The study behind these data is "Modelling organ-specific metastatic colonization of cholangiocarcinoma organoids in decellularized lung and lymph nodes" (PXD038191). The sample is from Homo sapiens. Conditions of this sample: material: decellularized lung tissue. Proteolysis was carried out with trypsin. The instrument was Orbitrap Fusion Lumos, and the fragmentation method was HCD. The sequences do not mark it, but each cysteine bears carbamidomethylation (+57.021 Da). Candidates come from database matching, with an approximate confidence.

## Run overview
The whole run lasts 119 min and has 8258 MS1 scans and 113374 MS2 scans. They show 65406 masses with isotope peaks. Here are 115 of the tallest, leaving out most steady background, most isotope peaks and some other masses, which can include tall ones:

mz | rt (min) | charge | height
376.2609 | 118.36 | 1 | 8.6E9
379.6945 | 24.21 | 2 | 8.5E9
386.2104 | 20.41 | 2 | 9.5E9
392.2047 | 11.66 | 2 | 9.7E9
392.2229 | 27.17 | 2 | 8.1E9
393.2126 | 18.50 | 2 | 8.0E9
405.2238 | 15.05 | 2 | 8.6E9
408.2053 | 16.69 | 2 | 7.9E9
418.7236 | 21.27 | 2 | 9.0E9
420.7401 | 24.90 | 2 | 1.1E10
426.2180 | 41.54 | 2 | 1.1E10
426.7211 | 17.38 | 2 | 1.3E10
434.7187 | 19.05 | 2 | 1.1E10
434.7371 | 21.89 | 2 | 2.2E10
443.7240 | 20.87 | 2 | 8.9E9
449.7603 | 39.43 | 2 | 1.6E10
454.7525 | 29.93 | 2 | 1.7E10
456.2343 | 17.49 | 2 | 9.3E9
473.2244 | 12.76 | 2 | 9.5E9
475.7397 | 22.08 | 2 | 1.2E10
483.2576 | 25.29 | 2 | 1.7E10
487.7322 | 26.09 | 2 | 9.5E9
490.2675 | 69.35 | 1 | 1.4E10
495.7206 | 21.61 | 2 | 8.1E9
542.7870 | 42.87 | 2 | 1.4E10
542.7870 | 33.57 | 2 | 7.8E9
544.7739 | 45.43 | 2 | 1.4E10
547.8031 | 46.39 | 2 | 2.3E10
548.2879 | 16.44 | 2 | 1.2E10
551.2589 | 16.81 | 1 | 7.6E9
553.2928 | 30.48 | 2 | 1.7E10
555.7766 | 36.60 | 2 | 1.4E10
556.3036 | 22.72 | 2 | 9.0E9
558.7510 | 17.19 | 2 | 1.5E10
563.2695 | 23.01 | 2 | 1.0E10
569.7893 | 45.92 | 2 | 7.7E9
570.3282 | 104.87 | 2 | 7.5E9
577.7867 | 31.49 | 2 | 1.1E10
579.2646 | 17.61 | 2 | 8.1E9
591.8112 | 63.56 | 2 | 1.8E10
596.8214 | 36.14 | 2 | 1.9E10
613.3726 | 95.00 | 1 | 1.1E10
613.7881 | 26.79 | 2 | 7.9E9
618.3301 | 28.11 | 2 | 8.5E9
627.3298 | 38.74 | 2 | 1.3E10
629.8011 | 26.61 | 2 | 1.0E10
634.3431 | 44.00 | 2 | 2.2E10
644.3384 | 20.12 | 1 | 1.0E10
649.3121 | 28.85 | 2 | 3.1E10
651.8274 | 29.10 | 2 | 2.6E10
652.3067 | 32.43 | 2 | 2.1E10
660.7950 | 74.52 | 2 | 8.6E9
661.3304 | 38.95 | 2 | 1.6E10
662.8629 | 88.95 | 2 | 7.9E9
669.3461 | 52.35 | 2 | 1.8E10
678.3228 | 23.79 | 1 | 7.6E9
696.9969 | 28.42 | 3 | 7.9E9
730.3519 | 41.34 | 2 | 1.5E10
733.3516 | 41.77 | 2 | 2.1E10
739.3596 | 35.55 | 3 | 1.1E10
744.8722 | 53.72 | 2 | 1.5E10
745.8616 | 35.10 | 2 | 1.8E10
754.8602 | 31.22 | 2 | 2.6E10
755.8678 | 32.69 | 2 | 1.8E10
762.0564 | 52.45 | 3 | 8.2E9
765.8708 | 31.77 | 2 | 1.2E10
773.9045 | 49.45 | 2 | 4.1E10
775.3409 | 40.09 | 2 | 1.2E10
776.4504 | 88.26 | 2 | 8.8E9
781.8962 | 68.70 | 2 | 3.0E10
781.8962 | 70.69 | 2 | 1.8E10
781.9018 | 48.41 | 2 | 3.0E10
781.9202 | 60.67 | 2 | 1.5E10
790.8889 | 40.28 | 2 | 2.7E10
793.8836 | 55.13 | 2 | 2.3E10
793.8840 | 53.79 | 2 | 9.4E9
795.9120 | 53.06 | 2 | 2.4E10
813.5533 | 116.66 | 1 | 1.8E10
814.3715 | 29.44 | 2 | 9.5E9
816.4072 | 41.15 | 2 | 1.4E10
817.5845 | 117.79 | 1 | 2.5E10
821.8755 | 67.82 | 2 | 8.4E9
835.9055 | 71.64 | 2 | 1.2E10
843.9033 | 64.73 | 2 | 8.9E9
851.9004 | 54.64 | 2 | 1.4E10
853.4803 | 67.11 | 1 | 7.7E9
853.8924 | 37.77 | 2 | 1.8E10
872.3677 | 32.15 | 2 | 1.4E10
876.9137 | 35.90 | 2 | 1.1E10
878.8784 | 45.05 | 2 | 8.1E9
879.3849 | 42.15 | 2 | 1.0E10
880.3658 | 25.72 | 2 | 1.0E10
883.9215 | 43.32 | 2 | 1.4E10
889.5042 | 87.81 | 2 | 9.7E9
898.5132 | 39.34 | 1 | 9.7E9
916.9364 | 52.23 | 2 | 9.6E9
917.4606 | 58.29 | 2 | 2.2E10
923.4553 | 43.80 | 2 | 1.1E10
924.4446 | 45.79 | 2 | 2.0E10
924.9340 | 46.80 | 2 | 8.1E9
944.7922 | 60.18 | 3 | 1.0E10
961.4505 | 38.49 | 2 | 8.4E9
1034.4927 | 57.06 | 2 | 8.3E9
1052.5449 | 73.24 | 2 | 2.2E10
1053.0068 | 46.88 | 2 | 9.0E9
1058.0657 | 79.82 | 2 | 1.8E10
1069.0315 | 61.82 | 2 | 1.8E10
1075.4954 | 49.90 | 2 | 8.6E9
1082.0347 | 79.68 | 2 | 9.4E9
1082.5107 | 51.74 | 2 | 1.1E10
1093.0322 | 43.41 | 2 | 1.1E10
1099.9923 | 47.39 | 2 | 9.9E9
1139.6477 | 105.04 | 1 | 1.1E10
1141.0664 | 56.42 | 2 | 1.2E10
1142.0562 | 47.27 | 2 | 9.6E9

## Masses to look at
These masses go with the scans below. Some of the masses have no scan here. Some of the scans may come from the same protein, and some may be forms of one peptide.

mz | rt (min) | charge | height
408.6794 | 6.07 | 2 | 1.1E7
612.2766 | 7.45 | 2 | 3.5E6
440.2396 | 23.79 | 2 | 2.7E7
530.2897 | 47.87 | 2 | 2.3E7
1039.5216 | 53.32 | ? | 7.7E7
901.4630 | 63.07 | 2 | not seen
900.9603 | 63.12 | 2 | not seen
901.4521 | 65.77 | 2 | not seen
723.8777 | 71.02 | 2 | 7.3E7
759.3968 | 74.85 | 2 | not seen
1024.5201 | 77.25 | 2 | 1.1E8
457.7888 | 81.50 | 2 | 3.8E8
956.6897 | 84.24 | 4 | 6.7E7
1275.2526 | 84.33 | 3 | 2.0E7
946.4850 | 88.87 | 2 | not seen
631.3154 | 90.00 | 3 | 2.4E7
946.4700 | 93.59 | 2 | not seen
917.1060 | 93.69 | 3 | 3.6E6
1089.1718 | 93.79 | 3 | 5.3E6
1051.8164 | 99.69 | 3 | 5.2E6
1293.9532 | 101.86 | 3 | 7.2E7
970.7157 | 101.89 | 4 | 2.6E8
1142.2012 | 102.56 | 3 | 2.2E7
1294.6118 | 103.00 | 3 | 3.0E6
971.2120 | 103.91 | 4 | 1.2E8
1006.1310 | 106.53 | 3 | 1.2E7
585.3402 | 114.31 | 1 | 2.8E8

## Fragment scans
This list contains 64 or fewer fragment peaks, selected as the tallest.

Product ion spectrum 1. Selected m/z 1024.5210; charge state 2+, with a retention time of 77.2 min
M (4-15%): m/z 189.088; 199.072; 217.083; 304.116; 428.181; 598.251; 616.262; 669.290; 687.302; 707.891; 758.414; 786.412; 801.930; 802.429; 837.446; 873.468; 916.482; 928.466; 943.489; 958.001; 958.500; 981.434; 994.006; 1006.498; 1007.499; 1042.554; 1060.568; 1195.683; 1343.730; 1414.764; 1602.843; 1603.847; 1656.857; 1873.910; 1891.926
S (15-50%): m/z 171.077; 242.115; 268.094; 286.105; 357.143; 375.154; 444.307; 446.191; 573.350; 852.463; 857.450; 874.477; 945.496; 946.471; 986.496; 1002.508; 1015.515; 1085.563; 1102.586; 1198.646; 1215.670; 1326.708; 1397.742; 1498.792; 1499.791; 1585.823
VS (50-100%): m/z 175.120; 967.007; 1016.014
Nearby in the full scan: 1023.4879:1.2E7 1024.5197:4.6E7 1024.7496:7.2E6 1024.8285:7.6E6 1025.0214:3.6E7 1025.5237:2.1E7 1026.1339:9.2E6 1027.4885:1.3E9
Assignments: y1 +R 175.120, y3 +LR 444.307, y4 +E 573.350, y7 +ATE 874.477, y9 +VE 1102.586, y10 +L 1215.670, y11 +Q 1343.730, y12 +A 1414.764, y12(2+) 707.891, y13(2+) +T 758.414, y14 +S 1602.843, y14(2+) 801.930, y15(2+) +A 837.446, y17(2+) +SA 916.482, y18(2+) +T 967.007, b2 +N(+0.98)T 217.083, b3 +S 304.116, b4 +A 375.154, b5 +A 446.191, b18 1873.910, y6-NH3 786.412, y7-NH3 857.450, y8-NH3 986.496, y9-NH3 1085.563, y10-NH3 1198.646, y11-NH3 1326.708, y12-NH3 1397.742, y13-NH3 1498.792, y14-NH3 1585.823, y15-NH3 1656.857, y18-H2O(2+) 958.001, y18-NH3(2+) 958.500, b2-H2O 199.072, b3-H2O 286.105, b4-H2O 357.143, b5-H2O 428.181, b7-H2O 616.262, b8-H2O 687.302, b18-H2O(2+) 928.466, a2 189.088, p-H2O(2+) 1015.515, p-NH3(2+) 1016.014, y14(2+)+i 802.429, y13-NH3+i 1499.791, y14+i 1603.847
Best hit: N(+0.98)TSAASTAQLVEATEELRR, 0.99
From: Laminin subunit beta-2 (LAMB2, P55268)

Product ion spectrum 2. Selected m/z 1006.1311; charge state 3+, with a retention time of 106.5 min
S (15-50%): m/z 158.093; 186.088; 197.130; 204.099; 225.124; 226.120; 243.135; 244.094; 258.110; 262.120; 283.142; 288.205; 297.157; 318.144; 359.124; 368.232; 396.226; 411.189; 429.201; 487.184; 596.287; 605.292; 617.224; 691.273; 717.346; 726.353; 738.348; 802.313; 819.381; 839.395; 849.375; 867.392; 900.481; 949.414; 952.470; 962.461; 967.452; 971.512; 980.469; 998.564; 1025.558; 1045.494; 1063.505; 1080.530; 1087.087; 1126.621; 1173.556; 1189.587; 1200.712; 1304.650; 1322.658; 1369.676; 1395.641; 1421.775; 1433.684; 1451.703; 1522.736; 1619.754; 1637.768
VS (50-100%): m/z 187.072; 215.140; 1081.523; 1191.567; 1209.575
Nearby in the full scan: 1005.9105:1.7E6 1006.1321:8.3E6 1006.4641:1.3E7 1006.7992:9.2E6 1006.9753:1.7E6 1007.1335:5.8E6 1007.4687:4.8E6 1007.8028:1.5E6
Assignments: y2 +AN 204.099, y3 +N 318.144, b2 +EI 243.135, b4 +GE 429.201, b8 867.392, b9 +L 980.469, b10 +T 1081.523, b11 +Q 1209.575, b11(2+) 605.292, b12 +L 1322.658, b13 +E 1451.703, b13(2+) 726.353, b14 +A 1522.736, b15 +D 1637.768, b15(2+) 819.381, y2-H2O 186.088, y2-NH3 187.072, y6-NH3 691.273, b2-H2O 225.124, b4-H2O 411.189, b8-H2O 849.375, b9-H2O 962.461, b10-H2O 1063.505, b11-H2O 1191.567, b11-H2O(2+) 596.287, b12-H2O 1304.650, b13-H2O 1433.684, b13-H2O(2+) 717.346, b15-H2O 1619.754, a2 215.140, a8 839.395, a9 952.470, internal-QD 244.094, internal-GEA 258.110, internal-NF 262.120
Best hit: EIGEATEHLTQLEADLTDVQDENFNAN, 0.90
From: Laminin subunit beta-2 (LAMB2, P55268)

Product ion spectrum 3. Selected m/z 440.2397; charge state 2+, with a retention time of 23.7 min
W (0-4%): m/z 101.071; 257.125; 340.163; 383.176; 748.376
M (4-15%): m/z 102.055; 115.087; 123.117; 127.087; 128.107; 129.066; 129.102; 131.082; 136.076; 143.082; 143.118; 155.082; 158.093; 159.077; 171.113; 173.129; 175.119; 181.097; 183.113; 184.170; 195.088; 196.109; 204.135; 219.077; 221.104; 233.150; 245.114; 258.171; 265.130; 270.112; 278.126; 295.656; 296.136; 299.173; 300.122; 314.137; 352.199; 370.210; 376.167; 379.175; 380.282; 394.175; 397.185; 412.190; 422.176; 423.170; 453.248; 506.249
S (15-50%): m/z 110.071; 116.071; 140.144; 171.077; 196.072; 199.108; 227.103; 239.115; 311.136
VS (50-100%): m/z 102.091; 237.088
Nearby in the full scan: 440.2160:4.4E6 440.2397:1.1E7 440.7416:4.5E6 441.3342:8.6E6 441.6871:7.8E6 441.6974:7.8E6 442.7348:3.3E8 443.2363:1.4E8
Assignments: y2 +TL 233.150, y3 +H 370.210, b7 748.376, y3-H2O 352.199, y4-H2O 453.248, y5-H2O(2+) 295.656, b2-H2O 183.113, b4-H2O(2+) 196.109, a2 173.129, H immonium 110.071
Best hit: LSAHTHTL, 0.30
From: Laminin subunit beta-2 (LAMB2, P55268), if the peptide is right

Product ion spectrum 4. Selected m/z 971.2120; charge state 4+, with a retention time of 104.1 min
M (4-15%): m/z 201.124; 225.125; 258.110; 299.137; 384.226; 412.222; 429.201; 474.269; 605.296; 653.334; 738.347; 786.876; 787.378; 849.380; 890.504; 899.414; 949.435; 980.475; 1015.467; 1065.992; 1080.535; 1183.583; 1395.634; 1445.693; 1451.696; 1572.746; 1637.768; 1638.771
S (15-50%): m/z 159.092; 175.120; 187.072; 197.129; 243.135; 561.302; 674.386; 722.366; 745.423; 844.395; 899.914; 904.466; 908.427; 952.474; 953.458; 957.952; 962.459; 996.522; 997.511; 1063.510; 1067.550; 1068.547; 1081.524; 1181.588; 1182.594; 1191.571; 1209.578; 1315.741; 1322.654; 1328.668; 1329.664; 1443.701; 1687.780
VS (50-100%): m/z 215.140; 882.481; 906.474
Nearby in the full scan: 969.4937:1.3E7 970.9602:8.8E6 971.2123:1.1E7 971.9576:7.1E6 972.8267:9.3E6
Assignments: y1 +R 175.120, y4 +GLE 474.269, y5 +S 561.302, y6 +L 674.386, y7 +A 745.423, y8 +H 882.481, y9 +N 996.522, y10 +A 1067.550, y12 +FN 1328.668, y13 +N(+0.98) 1443.701, y13(2+) 722.366, y14 +E 1572.746, y14(2+) 786.876, y15 +D 1687.780, y15(2+) 844.395, y16(2+) +Q 908.427, y17(2+) +V 957.952, y18(2+) +D 1015.467, y19(2+) +T 1065.992, b2 +EI 243.135, b4 +GE 429.201, b9 980.475, b10 +T 1081.524, b11 +Q 1209.578, b11(2+) 605.296, b12 +L 1322.654, b13 +E 1451.696, b15 +AD 1637.768, y16-H2O(2+) 899.414, y16-NH3(2+) 899.914, y17-NH3(2+) 949.435, b2-H2O 225.125, b8-H2O 849.380, b9-H2O 962.459, b10-H2O 1063.510, b11-H2O 1191.571, a2 215.140, a9 952.474, a11 1181.588, internal-GE 187.072, internal-LS 201.124, internal-GEA 258.110, y14(2+)+i 787.378, y10+i 1068.547, a11+i 1182.594, y12+i 1329.664, b15+i 1638.771
Best hit: EIGEATEHLTQLEADLTDVQDEN(+0.98)FNANHALSGLER isolated at M+1, 0.90
From: Laminin subunit beta-2 (LAMB2, P55268)

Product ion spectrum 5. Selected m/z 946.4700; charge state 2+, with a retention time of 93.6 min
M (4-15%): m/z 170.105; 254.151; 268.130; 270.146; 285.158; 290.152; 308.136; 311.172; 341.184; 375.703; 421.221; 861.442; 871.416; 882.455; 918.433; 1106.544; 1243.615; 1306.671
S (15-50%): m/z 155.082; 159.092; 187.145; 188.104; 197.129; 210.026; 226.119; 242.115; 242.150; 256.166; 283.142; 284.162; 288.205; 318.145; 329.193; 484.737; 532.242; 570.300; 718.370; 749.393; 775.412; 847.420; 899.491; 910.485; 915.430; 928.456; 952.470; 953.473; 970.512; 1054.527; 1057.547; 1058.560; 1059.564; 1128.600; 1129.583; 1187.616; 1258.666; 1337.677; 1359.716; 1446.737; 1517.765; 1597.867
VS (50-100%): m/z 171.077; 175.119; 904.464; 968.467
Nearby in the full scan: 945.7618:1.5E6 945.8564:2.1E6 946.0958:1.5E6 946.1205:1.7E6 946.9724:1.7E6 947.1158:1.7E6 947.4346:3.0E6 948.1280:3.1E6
Against scan 1, this peptide measures about 156.10 Da lighter. The peaks in common include that scan's y1. Shifted by that mass: scan 1's y3 to 288.205 (y2 here), y7 to 718.370 (y6 here), y10 to 1059.564 (y9 here), y11 to 1187.616 (y10 here), y12 to 1258.666 (y11 here).
Assignments: y1 +R 175.119, y2 +L 288.205, y6 718.370, y7 +E 847.420, y9 +LV 1059.564, y10 +Q 1187.616, y11 +A 1258.666, y12 +T 1359.716, y13 +S 1446.737, y14 +A 1517.765, y8-H2O 928.456
Best hit: N(+0.98)TSAASTAQLVEATEELR, 0.90
From: Laminin subunit beta-2 (LAMB2, P55268)

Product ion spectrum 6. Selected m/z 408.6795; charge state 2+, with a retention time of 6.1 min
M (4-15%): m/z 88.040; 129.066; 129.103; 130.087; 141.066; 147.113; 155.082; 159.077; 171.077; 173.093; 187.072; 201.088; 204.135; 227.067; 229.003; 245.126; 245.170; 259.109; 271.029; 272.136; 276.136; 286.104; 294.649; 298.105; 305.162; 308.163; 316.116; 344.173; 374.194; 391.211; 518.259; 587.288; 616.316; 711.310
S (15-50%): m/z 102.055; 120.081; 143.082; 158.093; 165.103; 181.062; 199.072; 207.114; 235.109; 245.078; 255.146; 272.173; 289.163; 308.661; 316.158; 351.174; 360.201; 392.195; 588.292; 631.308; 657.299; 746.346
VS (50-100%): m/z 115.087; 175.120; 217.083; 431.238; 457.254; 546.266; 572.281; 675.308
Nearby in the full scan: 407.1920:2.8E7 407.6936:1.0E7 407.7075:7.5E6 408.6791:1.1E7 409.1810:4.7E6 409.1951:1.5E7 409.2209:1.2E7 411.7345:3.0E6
Assignments: y1 +R 175.120, y2 +P 272.173, y4 +GQ 457.254, y5 +D 572.281, b2 +DE 245.078, y1-NH3 158.093, y2-NH3 255.146, b2-H2O 227.067, a1 88.040, a2 217.083, E immonium 102.055
Best hit: DEDGQPR, 0.90
From: Laminin subunit beta-2 (LAMB2, P55268)

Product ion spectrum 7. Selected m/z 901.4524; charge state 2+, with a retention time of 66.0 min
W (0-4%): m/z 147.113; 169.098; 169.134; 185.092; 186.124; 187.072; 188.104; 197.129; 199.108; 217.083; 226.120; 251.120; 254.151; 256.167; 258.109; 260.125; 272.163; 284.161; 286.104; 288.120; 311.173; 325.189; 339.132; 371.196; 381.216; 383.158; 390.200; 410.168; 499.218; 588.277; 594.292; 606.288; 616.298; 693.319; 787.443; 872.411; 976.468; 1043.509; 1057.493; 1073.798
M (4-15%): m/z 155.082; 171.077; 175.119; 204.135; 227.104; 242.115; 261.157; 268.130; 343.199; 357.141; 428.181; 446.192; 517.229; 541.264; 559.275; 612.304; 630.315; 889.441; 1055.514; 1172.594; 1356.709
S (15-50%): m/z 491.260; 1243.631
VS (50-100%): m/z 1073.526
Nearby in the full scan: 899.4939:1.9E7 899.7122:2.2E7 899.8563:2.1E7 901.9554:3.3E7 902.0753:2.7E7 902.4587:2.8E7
Assignments: y1 +R 175.119, y5 491.260, y6 +N(+0.98) 606.288, y7 +S 693.319, y9 +PV 889.441, y10 +S 976.468, y11 +P 1073.526, y12 +V 1172.594, y13 +A 1243.631, y14 +L 1356.709, b2 +AN(+0.98) 187.072, b3 +T 288.120, b5 +SA 446.192, b6 +L 559.275, b7 +A 630.315, y6-H2O 588.277, y9-NH3 872.411, y11-H2O 1055.514, b4-H2O 357.141, b5-H2O 428.181, b6-H2O 541.264, b7-H2O 612.304, a3 260.125, internal-VP-CO 169.134, internal-PS 185.092, internal-VP 197.129, internal-N(+0.98)T 217.083, internal-SAL-H2O 254.151, internal-ALA 256.167, internal-SAL 272.163, internal-VPS 284.161, internal-SALA 343.199, internal-SPVS 371.196, internal-VPSP 381.216
Best hit: AN(+0.98)TSALAVPSPVSN(+0.98)SASAR, 0.98
From: Laminin subunit beta-2 (LAMB2, P55268)

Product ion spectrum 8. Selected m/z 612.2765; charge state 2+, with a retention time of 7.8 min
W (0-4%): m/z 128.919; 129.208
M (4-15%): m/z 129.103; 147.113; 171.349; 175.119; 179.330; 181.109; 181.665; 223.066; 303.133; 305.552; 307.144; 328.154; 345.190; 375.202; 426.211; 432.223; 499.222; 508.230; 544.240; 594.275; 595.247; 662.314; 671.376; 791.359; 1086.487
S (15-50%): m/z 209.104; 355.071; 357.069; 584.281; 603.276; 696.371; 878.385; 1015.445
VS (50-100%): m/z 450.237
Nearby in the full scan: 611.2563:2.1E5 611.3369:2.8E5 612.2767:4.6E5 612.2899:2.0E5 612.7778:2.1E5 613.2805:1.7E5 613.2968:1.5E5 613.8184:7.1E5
Assignments: y1 +R 175.119, y3 +AE 375.202, y6 +SAE 662.314, y7 +Q(+0.98) 791.359, y8 +S 878.385, y9 +H 1015.445, y9(2+) 508.230, y10 +A 1086.487, b2 +HA 209.104, y9-H2O(2+) 499.222, b3-H2O 328.154, a2 181.109, p-H2O(2+) 603.276
Best hit: HAHSQ(+0.98)SAEAER, 0.99
From: Laminin subunit beta-2 (LAMB2, P55268)

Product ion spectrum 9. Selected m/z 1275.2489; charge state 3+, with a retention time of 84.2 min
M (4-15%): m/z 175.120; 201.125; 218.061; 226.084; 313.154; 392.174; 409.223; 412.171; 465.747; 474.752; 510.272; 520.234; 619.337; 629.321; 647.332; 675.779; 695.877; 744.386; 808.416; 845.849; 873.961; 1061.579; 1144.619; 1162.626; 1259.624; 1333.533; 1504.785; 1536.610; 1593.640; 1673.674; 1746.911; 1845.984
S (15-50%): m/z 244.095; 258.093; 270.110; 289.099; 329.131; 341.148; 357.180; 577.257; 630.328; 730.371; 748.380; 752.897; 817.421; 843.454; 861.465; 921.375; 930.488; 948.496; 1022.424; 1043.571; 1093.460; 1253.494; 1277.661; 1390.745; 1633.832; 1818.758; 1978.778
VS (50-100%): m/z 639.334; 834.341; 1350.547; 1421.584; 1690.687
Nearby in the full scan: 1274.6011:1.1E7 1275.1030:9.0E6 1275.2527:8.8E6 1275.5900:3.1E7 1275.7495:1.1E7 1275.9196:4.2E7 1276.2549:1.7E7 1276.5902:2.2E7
Assignments: y1 +R 175.120, y3 +GC 392.174, y5 +GA 520.234, y6 +G 577.257, y8 +PC 834.341, y9 +S 921.375, y10 +T 1022.424, y11 +A 1093.460, y12 +C 1253.494, y13 +P 1350.547, y13(2+) 675.779, y14 +A 1421.584, y15 +D 1536.610, y16 +G 1593.640, y17 +P 1690.687, y17(2+) 845.849, y19 +GA 1818.758, y20 +C 1978.778, b2 +LS 201.125, b4 +AH 409.223, b5 +T 510.272, b6 +H 647.332, b7 +T 748.380, b8 +L 861.465, b9 +S 948.496, b9(2+) 474.752, b10 +L 1061.579, b11 +T 1162.626, b12 +D 1277.661, b12(2+) 639.334, b13 +I 1390.745, b13(2+) 695.877, b14 +N 1504.785, b14(2+) 752.897, b15 +E 1633.832, b15(2+) 817.421, b16 +L 1746.911, b16(2+) 873.961, b17 +V 1845.984, y17-NH3 1673.674, b6-H2O 629.321, b7-H2O 730.371, b8-H2O 843.454, b9-H2O 930.488, b9-H2O(2+) 465.747, b10-H2O 1043.571, b11-H2O 1144.619, b12-H2O(2+) 630.328, b14-NH3(2+) 744.386, b15-H2O(2+) 808.416, a6 619.337, internal-CG 218.061, internal-NE-H2O 226.084, internal-NE 244.095, internal-PC 258.093, internal-PGD 270.110, internal-CGA 289.099, internal-APC 329.131, internal-APGD 341.148, internal-INE 357.180
Best hit: LSAHTHTLSLTDINELVCGAPGDAPCATSPCGGAGCR, 0.99
From: Laminin subunit beta-2 (LAMB2, P55268)

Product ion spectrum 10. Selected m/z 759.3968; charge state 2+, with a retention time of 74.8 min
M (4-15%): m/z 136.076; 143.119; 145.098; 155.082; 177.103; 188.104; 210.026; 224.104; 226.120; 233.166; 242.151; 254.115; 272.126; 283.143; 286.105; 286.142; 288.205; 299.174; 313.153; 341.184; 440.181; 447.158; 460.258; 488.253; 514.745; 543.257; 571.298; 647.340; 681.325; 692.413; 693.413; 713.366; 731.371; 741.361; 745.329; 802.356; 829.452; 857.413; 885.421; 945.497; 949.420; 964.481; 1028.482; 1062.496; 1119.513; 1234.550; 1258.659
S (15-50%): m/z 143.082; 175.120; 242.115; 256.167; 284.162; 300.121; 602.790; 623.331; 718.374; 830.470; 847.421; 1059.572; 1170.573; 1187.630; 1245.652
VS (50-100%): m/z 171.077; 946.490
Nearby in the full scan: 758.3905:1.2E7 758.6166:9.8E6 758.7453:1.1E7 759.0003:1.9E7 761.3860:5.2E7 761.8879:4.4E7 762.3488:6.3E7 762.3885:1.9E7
Against scan 5, the neutral mass is about 374.15 Da lighter. The peaks in common include that scan's y1, y2, y6, y7, y9, y10 and y11.
Assignments: y1 +R 175.120, y2 +L 288.205, y5 +TEE 647.340, y6 +A 718.374, y7 +E 847.421, y8 +V 946.490, y9 +L 1059.572, y10 +Q 1187.630, y11 +A 1258.659, b3-H2O 242.115, b4-H2O 313.153
Best hit: ASTAQLVEATEELR, 0.99
From: Laminin subunit beta-2 (LAMB2, P55268)

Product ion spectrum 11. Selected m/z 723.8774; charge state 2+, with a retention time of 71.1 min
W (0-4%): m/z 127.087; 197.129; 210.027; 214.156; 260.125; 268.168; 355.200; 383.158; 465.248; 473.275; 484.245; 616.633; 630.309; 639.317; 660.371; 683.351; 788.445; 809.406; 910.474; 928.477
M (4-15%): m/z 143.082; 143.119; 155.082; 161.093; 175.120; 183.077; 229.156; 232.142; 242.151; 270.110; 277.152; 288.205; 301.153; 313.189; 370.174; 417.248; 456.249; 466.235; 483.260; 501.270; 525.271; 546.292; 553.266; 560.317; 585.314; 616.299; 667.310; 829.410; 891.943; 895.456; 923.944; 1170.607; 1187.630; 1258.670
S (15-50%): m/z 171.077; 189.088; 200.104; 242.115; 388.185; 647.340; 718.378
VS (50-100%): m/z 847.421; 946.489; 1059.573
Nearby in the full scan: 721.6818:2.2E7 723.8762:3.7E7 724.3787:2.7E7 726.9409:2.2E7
Compared with scan 10, the neutral mass is about 71.04 Da lighter. The peaks in common include that scan's y2, y5, y6, y7, y8, y9, y10 and y11.
Assignments: y1 +R 175.120, y2 +L 288.205, y3 +E 417.248, y4 +E 546.292, y5 +T 647.340, y6 +A 718.378, y7 +E 847.421, y8 +V 946.489, y9 +L 1059.573, y10 +Q 1187.630, y11 +A 1258.670, b2 +ST 189.088, b3 +A 260.125, b4 +Q 388.185, b5 +L 501.270, y5-NH3 630.309, y7-H2O 829.410, y8-H2O 928.477, y10-NH3 1170.607, y10-H2O(2+) 585.314, b2-H2O 171.077, b3-H2O 242.115, b4-H2O 370.174, b5-H2O 483.260, b5-NH3 484.245, a2 161.093, a5 473.275, internal-AQ 200.104, internal-QL-CO 214.156, internal-QL 242.151, internal-TAQ 301.153, internal-AQL 313.189
Best hit: STAQLVEATEELR, 0.99
From: Laminin subunit beta-2 (LAMB2, P55268)

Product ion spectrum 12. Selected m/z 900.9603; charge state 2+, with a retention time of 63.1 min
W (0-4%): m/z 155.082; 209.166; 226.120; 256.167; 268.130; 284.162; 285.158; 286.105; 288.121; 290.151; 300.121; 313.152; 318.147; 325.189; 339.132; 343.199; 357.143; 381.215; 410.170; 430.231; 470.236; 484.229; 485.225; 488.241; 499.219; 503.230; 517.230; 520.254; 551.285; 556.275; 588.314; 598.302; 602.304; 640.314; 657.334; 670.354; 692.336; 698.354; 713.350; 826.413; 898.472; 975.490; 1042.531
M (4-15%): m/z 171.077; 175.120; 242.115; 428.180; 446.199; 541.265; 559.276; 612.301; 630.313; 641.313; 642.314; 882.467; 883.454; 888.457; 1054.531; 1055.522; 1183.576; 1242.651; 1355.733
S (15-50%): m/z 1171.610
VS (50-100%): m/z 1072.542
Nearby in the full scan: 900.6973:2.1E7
Relative to scan 7, this peptide measures about 0.98 Da lighter. The peaks in common include scan 7's b3, b6, b7 and y1. Moved by the same mass: scan 7's y7 to 692.336, y9 to 888.457, y10 to 975.490, y11 to 1072.542, y12 to 1171.610.
Assignments: y1 +R 175.120, y7 692.336, y9 +PV 888.457, y10 +S 975.490, y11 +P 1072.542, y12 +V 1171.610, y13 +A 1242.651, y14 +L 1355.733, b3 +AN(+0.98)T 288.121, b6 +SAL 559.276, b7 +A 630.313, y11-H2O 1054.531, y11-NH3 1055.522, b4-H2O 357.143, b5-H2O 428.180, b6-H2O 541.265, b7-H2O 612.301, internal-ALA 256.167, internal-VPS 284.162, internal-SALA 343.199, internal-VPSP 381.215, internal-PVSNSA 556.275
Best hit: AN(+0.98)TSALAVPSPVSNSASAR, 0.95
From: Laminin subunit beta-2 (LAMB2, P55268)

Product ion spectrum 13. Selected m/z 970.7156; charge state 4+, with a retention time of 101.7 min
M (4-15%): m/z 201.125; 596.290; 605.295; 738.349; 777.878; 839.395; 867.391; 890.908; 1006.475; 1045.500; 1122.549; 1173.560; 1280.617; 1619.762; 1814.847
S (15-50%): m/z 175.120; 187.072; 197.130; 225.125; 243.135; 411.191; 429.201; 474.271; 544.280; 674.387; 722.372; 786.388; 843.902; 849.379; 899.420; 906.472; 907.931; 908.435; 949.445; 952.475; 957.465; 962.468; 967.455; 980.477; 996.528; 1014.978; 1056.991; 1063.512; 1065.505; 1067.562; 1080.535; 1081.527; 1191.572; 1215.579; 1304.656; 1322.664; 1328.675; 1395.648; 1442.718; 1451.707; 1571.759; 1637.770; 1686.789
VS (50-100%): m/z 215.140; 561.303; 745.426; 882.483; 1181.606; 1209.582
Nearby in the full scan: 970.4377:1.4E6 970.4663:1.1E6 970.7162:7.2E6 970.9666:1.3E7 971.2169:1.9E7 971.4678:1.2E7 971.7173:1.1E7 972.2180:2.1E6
Relative to scan 2, this peptide measures about 863.46 Da heavier. Shared peaks include that scan's b8, b9, b10, b11, b11(2+), b12, b13 and b15. Moved by the same mass: scan 2's y2 to 1067.562 (y10 here), y3 to 1181.606 (y11 here).
Assignments: y1 +R 175.120, y4 +GLE 474.271, y5 +S 561.303, y6 +L 674.387, y7 +A 745.426, y8 +H 882.483, y9 +N 996.528, y10 +A 1067.562, y11 +N 1181.606, y12 +F 1328.675, y13 +N 1442.718, y14 +E 1571.759, y14(2+) 786.388, y15 +D 1686.789, y15(2+) 843.902, y16 +Q 1814.847, y16(2+) 907.931, y17(2+) +V 957.465, y18(2+) +D 1014.978, y19(2+) +T 1065.505, y26(3+) 967.455, b2 +EI 243.135, b4 +GE 429.201, b8 867.391, b9 +L 980.477, b10 +T 1081.527, b11 +Q 1209.582, b11(2+) 605.295, b12 +L 1322.664, b13 +E 1451.707, b15 +AD 1637.770, y5-NH3 544.280, y14-NH3(2+) 777.878, y16-NH3(2+) 899.420, y18-NH3(2+) 1006.475, y19-NH3(2+) 1056.991, b2-H2O 225.125, b4-H2O 411.191, b8-H2O 849.379, b9-H2O 962.468, b10-H2O 1063.512, b11-H2O 1191.572, b11-H2O(2+) 596.290, b12-H2O 1304.656, b15-H2O 1619.762, a2 215.140, a8 839.395, a9 952.475, internal-GE 187.072, internal-LS 201.125, y16(2+)+i 908.435
Best hit: EIGEATEHLTQLEADLTDVQDENFNANHALSGLER, 0.99
From: Laminin subunit beta-2 (LAMB2, P55268)

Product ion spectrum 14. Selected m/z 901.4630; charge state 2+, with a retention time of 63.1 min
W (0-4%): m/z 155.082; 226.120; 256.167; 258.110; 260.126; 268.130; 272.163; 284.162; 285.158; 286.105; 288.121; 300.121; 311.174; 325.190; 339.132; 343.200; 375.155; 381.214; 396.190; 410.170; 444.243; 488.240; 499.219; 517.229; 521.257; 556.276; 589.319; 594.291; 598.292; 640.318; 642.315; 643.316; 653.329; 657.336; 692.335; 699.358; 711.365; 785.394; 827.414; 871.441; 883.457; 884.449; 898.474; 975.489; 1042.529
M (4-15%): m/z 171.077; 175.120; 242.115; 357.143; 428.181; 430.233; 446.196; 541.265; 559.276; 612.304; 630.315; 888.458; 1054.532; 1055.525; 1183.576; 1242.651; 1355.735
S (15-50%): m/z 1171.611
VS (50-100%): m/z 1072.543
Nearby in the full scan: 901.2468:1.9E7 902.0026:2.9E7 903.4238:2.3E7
Assignments: y1 +R 175.120, y7 692.335, y9 +PV 888.458, y10 +S 975.489, y11 +P 1072.543, y12 +V 1171.611, y13 +A 1242.651, y14 +L 1355.735, b3 +AN(+0.98)T 288.121, b4 +S 375.155, b5 +A 446.196, b6 +L 559.276, b7 +A 630.315, y9-NH3 871.441, y11-H2O 1054.532, y11-NH3 1055.525, b4-H2O 357.143, b5-H2O 428.181, b6-H2O 541.265, b7-H2O 612.304, b8-H2O 711.365, a3 260.126, internal-ALA 256.167, internal-SAL 272.163, internal-VPS 284.162, internal-SALA 343.200, internal-VPSP 381.214, internal-PVSNSA 556.276
Best hit: AN(+0.98)TSALAVPSPVSNSASAR isolated at M+1, 0.90
From: Laminin subunit beta-2 (LAMB2, P55268)

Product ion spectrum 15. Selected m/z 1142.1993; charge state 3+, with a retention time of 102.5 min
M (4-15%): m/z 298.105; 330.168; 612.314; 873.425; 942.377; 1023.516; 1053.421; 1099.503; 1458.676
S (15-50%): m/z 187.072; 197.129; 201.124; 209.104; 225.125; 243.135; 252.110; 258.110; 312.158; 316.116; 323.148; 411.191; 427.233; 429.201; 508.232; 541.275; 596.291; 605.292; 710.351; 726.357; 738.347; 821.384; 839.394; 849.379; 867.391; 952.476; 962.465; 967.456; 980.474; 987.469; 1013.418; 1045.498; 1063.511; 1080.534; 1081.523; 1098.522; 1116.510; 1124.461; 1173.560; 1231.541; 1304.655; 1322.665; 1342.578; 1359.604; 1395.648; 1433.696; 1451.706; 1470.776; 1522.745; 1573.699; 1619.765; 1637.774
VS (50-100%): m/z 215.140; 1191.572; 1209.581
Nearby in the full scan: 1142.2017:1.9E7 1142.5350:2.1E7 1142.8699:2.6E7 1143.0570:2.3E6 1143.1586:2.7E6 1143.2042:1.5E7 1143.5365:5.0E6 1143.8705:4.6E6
Relative to scan 2, this peptide measures about 408.20 Da heavier. The peaks in common include scan 2's b9, b10, b11, b11(2+), b12, b13, b14 and b15. Shifted by that mass: scan 2's y2 to 612.314 (y6 here), y3 to 726.357 (y7 here).
Assignments: y4 427.233, y5 +N 541.275, y6 +A 612.314, y7 +N 726.357, y8 +F 873.425, y9 +N 987.469, y10 +E 1116.510, y11 +D 1231.541, y12 +Q 1359.604, y13 +V 1458.676, y14 +D 1573.699, b2 +EI 243.135, b4 +GE 429.201, b8 867.391, b9 +L 980.474, b10 +T 1081.523, b11 +Q 1209.581, b11(2+) 605.292, b12 +L 1322.665, b13 +E 1451.706, b14 +A 1522.745, b15 +D 1637.774, y2-H2O 201.124, y12-NH3 1342.578, y20-H2O(2+) 1099.503, b2-H2O 225.125, b4-H2O 411.191, b8-H2O 849.379, b9-H2O 962.465, b10-H2O 1063.511, b11-H2O 1191.572, b11-H2O(2+) 596.291, b12-H2O 1304.655, b13-H2O 1433.696, b15-H2O 1619.765, a2 215.140, a8 839.394, a9 952.476, internal-GE 187.072, internal-HA 209.104, internal-NH 252.110, internal-GEA 258.110, internal-EAD-H2O 298.105, internal-DLT-H2O 312.158, internal-EAD 316.116, internal-ANH 323.148, internal-DLT 330.168
Best hit: EIGEATEHLTQLEADLTDVQDENFNANHALS, 0.99
From: Laminin subunit beta-2 (LAMB2, P55268)

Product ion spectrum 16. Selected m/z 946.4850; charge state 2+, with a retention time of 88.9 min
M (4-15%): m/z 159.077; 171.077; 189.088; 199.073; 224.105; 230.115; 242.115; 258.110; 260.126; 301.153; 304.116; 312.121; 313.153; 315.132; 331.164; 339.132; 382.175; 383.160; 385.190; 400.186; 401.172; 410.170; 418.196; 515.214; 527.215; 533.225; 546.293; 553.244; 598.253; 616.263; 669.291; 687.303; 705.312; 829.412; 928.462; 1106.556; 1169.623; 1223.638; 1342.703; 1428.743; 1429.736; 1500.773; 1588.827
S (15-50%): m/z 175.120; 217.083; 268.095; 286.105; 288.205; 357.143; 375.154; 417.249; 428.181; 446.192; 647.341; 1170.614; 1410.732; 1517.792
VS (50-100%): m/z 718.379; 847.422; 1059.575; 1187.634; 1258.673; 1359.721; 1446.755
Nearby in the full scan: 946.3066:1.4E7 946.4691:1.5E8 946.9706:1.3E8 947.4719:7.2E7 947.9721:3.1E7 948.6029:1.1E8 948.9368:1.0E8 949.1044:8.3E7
The same precursor as scan 5, but 5 min earlier. Recurring here: that scan's y6, y7, y9, y10, y11, y12, y13 and y14.
Assignments: y1 +R 175.120, y2 +L 288.205, y3 +E 417.249, y4 +E 546.293, y5 +T 647.341, y6 +A 718.379, y7 +E 847.422, y9 +LV 1059.575, y10 +Q 1187.634, y11 +A 1258.673, y12 +T 1359.721, y13 +S 1446.755, y14 +A 1517.792, y15 +A 1588.827, b2 +N(+0.98)T 217.083, b3 +S 304.116, b4 +A 375.154, b5 +A 446.192, b6 +S 533.225, b8 +TA 705.312, y7-H2O 829.412, y10-H2O 1169.623, y10-NH3 1170.614, y12-NH3 1342.703, y13-H2O 1428.743, y13-NH3 1429.736, y14-NH3 1500.773, b2-H2O 199.073, b3-H2O 286.105, b4-H2O 357.143, b5-H2O 428.181, b6-H2O 515.214, b7-H2O 616.263, b8-H2O 687.303, a2 189.088, a5 418.196, internal-SA 159.077, internal-SAA 230.115, internal-TSA-H2O 242.115, internal-TSA 260.126, internal-TAQ 301.153, internal-TSAA 331.164
Best hit: N(+0.98)TSAASTAQLVEATEELR, 0.90
From: Laminin subunit beta-2 (LAMB2, P55268)

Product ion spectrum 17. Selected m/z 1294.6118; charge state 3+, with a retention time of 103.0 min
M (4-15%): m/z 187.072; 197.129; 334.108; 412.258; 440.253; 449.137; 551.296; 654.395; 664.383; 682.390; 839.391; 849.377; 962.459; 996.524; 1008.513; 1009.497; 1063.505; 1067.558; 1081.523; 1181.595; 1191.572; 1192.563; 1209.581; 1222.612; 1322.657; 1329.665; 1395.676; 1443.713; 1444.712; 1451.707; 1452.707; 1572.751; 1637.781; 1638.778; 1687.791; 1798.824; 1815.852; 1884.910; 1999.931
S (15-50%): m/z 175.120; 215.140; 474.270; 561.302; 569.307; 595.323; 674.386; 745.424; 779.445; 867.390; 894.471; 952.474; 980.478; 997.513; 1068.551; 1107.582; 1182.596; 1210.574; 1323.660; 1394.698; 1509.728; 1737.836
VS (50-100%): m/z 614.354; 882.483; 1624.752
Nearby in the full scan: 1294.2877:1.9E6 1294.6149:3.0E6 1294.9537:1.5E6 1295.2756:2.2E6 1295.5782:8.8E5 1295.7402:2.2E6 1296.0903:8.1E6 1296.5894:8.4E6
Assignments: y1 +R 175.120, y4 +GLE 474.270, y5 +S 561.302, y6 +L 674.386, y7 +A 745.424, y8 +H 882.483, y9 +N(+0.98) 997.513, y10 +A 1068.551, y11 +N 1182.596, y12 +F 1329.665, y13 +N 1443.713, y14 +E 1572.751, y15 +D 1687.791, y16 +Q 1815.852, b8 867.390, b9 +L 980.478, b10 +T 1081.523, b11 +Q 1209.581, b12 +L 1322.657, b13 +E 1451.707, b15 +AD 1637.781, y16-NH3 1798.824, b8-H2O 849.377, b9-H2O 962.459, b10-H2O 1063.505, b11-H2O 1191.572, b11-NH3 1192.563, b22-H2O(2+) 1210.574, a2 215.140, a8 839.391, a9 952.474, a11 1181.595, internal-GE 187.072, b12+i 1323.660, y13+i 1444.712, b13+i 1452.707, b15+i 1638.778
Best hit: EIGEATEHLTQLEADLTDVQDENFNAN(+0.98)HALSGLER isolated at M+1, 0.90
From: Laminin subunit beta-2 (LAMB2, P55268)

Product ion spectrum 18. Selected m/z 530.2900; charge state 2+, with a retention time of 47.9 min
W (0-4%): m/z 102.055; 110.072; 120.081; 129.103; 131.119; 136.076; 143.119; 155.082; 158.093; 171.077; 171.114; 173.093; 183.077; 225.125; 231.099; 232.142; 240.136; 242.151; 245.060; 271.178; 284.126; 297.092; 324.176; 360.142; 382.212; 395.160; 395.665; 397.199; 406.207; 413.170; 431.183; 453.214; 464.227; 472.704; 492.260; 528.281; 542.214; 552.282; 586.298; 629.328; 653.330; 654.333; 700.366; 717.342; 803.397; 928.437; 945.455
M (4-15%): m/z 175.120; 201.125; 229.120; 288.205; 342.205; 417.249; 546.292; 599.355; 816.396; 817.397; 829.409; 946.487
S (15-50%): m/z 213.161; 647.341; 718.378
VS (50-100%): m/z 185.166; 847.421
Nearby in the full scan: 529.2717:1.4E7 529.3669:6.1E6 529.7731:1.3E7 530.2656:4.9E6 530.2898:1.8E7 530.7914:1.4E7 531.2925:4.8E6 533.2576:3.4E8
Compared with scan 11, the neutral mass is about 387.17 Da lighter. Recurring here: that scan's y1, y2, y3, y4, y5, y6, y7 and y8.
Assignments: y1 +R 175.120, y2 +L 288.205, y3 +E 417.249, y4 +E 546.292, y5 +T 647.341, y5(2+) 324.176, y6 +A 718.378, y7 +E 847.421, y8 +V 946.487, b2 +LV 213.161, b3 +E 342.205, y1-NH3 158.093, y2-NH3 271.178, y4-H2O 528.281, y5-H2O 629.328, y6-H2O 700.366, y7-H2O 829.409, a2 185.166, internal-AT-H2O 155.082, internal-AT 173.093, internal-VE-CO 201.125, internal-VE 229.120, internal-TE 231.099, internal-TEE 360.142, internal-EATE 431.183, E immonium 102.055
Best hit: LVEATEELR, 0.99
From: Laminin subunit beta-2 (LAMB2, P55268)

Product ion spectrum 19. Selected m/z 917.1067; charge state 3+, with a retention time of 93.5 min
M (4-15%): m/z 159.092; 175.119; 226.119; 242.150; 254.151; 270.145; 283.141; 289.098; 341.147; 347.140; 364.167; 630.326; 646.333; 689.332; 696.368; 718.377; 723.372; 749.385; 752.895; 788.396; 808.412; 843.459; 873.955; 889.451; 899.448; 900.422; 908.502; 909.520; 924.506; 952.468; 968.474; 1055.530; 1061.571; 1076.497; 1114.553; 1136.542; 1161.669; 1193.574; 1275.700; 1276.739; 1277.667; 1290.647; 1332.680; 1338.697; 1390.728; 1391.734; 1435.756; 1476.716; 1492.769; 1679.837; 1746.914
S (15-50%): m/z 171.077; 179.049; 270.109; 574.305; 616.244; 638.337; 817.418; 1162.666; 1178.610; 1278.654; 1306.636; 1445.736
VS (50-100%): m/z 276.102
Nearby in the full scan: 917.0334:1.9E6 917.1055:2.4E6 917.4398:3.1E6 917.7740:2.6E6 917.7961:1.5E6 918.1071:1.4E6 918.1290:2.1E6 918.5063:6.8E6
Against scan 9, this peptide measures about 1074.43 Da lighter. Recurring here: scan 9's b10, b12, b13, b14(2+), b15(2+), b16 and b16(2+).
Assignments: y1 +C 179.049, y2 +P 276.102, y3 +A 347.140, y6 +PGD 616.244, b10 1061.571, b12 +TD 1277.667, b13 +I 1390.728, b14(2+) +N 752.895, b15(2+) +E 817.418, b16 +L 1746.914, b16(2+) 873.955, b3-H2O 254.151, b8-H2O 843.459, b12-H2O(2+) 630.326, b15-H2O(2+) 808.412, b23-NH3(2+) 1193.574, internal-GAP 226.119, internal-PGD 270.109, internal-GAPG 283.141, internal-CGA 289.098, internal-APGD 341.147, b13+i 1391.734
Best hit: LSAHTHTLSLTDINELVCGAPGDAPC, 0.90
From: Laminin subunit beta-2 (LAMB2, P55268)

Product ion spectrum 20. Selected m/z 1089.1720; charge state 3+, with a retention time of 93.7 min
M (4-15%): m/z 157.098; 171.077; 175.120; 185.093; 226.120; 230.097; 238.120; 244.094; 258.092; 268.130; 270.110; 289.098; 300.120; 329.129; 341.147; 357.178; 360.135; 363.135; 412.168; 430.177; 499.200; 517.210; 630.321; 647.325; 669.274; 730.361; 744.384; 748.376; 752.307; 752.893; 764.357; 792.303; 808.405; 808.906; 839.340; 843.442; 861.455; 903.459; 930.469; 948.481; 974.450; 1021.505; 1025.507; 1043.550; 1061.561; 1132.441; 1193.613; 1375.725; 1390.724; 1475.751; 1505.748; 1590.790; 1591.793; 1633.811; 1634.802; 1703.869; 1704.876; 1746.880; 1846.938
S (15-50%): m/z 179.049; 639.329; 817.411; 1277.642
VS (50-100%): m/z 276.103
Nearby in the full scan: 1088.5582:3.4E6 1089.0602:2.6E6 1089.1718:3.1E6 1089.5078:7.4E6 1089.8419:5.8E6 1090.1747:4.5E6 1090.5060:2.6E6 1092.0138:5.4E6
Compared with scan 19, the neutral mass is about 516.20 Da heavier. The peaks in common include that scan's b10, b12, b13, b14(2+), b15(2+), b16, y1 and y2. Shifted by that mass: scan 19's y6 to 1132.441 (y11 here).
Assignments: y1 +C 179.049, y2 +P 276.103, y3 +S 363.135, y7 792.303, y11 1132.441, b6 647.325, b7 +T 748.376, b8 +L 861.455, b9 +S 948.481, b10 +L 1061.561, b12 +TD 1277.642, b12(2+) 639.329, b13 +I 1390.724, b14(2+) +N 752.893, b15 +E 1633.811, b15(2+) 817.411, b16 +L 1746.880, y2-H2O 258.092, y5-H2O 517.210, b7-H2O 730.361, b8-H2O 843.442, b9-H2O 930.469, b10-H2O 1043.550, b12-H2O(2+) 630.321, b14-NH3(2+) 744.384, b15-H2O(2+) 808.405, b15-NH3(2+) 808.906, internal-SP-CO 157.098, internal-SP 185.093, internal-GAP 226.120, internal-NE 244.094, internal-PGD 270.110, internal-CGA 289.098, internal-APC 329.129, internal-APGD 341.147, internal-INE 357.178, internal-PCAT 430.177, b15+i 1634.802
Best hit: LSAHTHTLSLTDINELVCGAPGDAPCATSPC, 0.99
From: Laminin subunit beta-2 (LAMB2, P55268)

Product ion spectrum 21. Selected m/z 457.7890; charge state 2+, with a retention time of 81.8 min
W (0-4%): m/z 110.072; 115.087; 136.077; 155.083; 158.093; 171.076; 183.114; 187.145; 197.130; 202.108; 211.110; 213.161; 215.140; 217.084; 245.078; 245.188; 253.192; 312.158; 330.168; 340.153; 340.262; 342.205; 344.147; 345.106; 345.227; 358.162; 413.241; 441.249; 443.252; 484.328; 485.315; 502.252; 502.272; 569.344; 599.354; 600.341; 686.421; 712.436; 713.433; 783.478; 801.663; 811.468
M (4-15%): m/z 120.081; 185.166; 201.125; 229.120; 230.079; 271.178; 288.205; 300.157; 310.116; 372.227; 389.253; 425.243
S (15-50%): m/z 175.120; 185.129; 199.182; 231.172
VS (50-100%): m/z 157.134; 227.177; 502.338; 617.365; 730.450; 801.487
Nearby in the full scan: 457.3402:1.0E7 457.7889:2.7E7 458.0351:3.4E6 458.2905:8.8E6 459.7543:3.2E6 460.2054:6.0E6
Assignments: y1 +R 175.120, y2 +L 288.205, y3 +T 389.253, y4 +L 502.338, y5 +N(+0.98) 617.365, y6 +L 730.450, y7 +A 801.487, b2 +LA 185.129, b4 +LN(+0.98) 413.241, y1-NH3 158.093, y2-NH3 271.178, y3-NH3 372.227, y4-H2O 484.328, y4-NH3 485.315, y5-H2O 599.354, y5-NH3 600.341, y6-H2O 712.436, y7-H2O 783.478, a2 157.134, internal-LT-CO 187.145, internal-LT-H2O 197.130, internal-LN(+0.98)-CO 201.125, internal-LT 215.140, internal-LN(+0.98) 229.120, internal-ALN(+0.98) 300.157, internal-N(+0.98)LT-H2O 312.158, internal-N(+0.98)LT 330.168, internal-LN(+0.98)L 342.205, internal-LN(+0.98)LT 443.252
Best hit: LALN(+0.98)LTLR, 0.99
From: Laminin subunit beta-2 (LAMB2, P55268)

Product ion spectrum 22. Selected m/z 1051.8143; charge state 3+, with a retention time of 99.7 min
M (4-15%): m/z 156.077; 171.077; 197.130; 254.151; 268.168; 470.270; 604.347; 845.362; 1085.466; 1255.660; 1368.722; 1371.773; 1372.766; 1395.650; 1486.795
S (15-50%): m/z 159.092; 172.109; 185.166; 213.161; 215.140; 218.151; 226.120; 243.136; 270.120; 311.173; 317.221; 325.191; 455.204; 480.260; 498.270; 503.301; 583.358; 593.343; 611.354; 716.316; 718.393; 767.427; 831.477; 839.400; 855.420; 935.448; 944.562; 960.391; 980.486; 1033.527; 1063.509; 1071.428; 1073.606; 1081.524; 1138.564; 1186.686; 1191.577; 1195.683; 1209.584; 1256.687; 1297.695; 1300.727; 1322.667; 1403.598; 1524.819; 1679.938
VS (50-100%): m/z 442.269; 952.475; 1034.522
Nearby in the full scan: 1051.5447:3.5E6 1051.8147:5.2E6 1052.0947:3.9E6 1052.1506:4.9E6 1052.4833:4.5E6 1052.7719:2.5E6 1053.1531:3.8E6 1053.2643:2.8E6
Against scan 2, the neutral mass is about 137.05 Da heavier. The peaks in common include that scan's b2, b9, b10, b11 and b12. Moved by the same mass: scan 2's y3 to 455.204 (y4 here).
Assignments: y1 +H 156.077, y2 +N 270.120, y4 +NA 455.204, y6 +NF 716.316, y7 +E 845.362, y8 +D 960.391, y12 1403.598, b2 +EI 243.136, b9 980.486, b10 +T 1081.524, b11 +Q 1209.584, b12 +L 1322.667, y9-NH3 1071.428, b10-H2O 1063.509, b11-H2O 1191.577, a2 215.140, a9 952.475, internal-HLTQ 480.260
Best hit: EIGEATEHLTQLEADLTDVQDENFNANH, 0.90
From: Laminin subunit beta-2 (LAMB2, P55268)

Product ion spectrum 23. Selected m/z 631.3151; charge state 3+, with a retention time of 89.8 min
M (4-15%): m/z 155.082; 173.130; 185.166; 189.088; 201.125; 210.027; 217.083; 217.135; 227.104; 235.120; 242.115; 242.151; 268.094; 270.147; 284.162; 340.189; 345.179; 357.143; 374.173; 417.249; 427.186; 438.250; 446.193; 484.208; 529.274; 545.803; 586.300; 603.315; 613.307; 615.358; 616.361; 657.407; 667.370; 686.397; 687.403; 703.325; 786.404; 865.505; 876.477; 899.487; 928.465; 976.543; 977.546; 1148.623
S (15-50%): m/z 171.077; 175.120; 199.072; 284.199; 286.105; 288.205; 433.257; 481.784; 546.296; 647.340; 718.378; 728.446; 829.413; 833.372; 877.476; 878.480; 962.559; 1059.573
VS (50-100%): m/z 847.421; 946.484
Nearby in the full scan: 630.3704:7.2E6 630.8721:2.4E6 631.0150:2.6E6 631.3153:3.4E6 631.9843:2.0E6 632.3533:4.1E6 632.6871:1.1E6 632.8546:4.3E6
The same neutral mass as scan 5, at another charge, but 4 min earlier. Recurring here: that scan's y1, y2, y6, y7 and y9.
Assignments: y1 +R 175.120, y2 +L 288.205, y3 +E 417.249, y4 +E 546.296, y5 +T 647.340, y6 +A 718.378, y7 +E 847.421, y8 +V 946.484, y9 +L 1059.573, b2 +N(+0.98)T 217.083, b5 +SAA 446.193, b9 833.372, y7-H2O 829.413, y15-NH3(2+) 786.404, b2-H2O 199.072, b3-H2O 286.105, b4-H2O 357.143, a2 189.088, internal-QL 242.151
Best hit: N(+0.98)TSAASTAQLVEATEELR, 0.98
From: Laminin subunit beta-2 (LAMB2, P55268)

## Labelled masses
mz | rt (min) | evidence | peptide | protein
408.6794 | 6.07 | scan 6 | DEDGQPR | LAMB2
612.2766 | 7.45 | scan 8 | HAHSQ(+0.98)SAEAER | LAMB2
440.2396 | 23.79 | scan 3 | LSAHTHTL (only a guess) | LAMB2, if the peptide is right
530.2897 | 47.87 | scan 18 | LVEATEELR | LAMB2
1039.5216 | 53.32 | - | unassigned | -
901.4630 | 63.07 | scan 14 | AN(+0.98)TSALAVPSPVSNSASAR isolated at M+1 | LAMB2
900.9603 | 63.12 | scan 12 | AN(+0.98)TSALAVPSPVSNSASAR | LAMB2
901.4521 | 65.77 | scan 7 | AN(+0.98)TSALAVPSPVSN(+0.98)SASAR | LAMB2
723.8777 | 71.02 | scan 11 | STAQLVEATEELR | LAMB2
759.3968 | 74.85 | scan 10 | ASTAQLVEATEELR | LAMB2
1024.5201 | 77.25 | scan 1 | N(+0.98)TSAASTAQLVEATEELRR | LAMB2
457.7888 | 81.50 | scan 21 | LALN(+0.98)LTLR | LAMB2
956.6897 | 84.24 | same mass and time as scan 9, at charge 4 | LSAHTHTLSLTDINELVCGAPGDAPCATSPCGGAGCR | LAMB2
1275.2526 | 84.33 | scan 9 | LSAHTHTLSLTDINELVCGAPGDAPCATSPCGGAGCR | LAMB2
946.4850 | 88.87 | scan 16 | N(+0.98)TSAASTAQLVEATEELR | LAMB2
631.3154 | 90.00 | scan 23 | N(+0.98)TSAASTAQLVEATEELR | LAMB2
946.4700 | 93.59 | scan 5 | N(+0.98)TSAASTAQLVEATEELR | LAMB2
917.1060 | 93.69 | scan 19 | LSAHTHTLSLTDINELVCGAPGDAPC | LAMB2
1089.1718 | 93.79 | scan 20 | LSAHTHTLSLTDINELVCGAPGDAPCATSPC | LAMB2
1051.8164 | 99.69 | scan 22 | EIGEATEHLTQLEADLTDVQDENFNANH | LAMB2
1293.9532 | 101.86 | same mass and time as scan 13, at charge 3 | EIGEATEHLTQLEADLTDVQDENFNANHALSGLER | LAMB2
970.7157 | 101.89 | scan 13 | EIGEATEHLTQLEADLTDVQDENFNANHALSGLER | LAMB2
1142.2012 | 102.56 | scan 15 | EIGEATEHLTQLEADLTDVQDENFNANHALS | LAMB2
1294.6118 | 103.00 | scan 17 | EIGEATEHLTQLEADLTDVQDENFNAN(+0.98)HALSGLER isolated at M+1 | LAMB2
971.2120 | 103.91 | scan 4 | EIGEATEHLTQLEADLTDVQDEN(+0.98)FNANHALSGLER isolated at M+1 | LAMB2
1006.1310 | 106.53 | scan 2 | EIGEATEHLTQLEADLTDVQDENFNAN | LAMB2
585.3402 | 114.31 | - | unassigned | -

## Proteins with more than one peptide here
- Scans 1, 2, 4, 5, 6, 7, 8, 9, 10, 11, 12, 13, 14, 15, 16, 17, 18, 19, 20, 21, 22 and 23: 16 peptides of Laminin subunit beta-2 (LAMB2, P55268). These scans cover residues 1249-1302, 1305-1312, 1335-1345, 1347-1365 and 1393-1436 of its 1798 residues. Scan 3 may belong here too.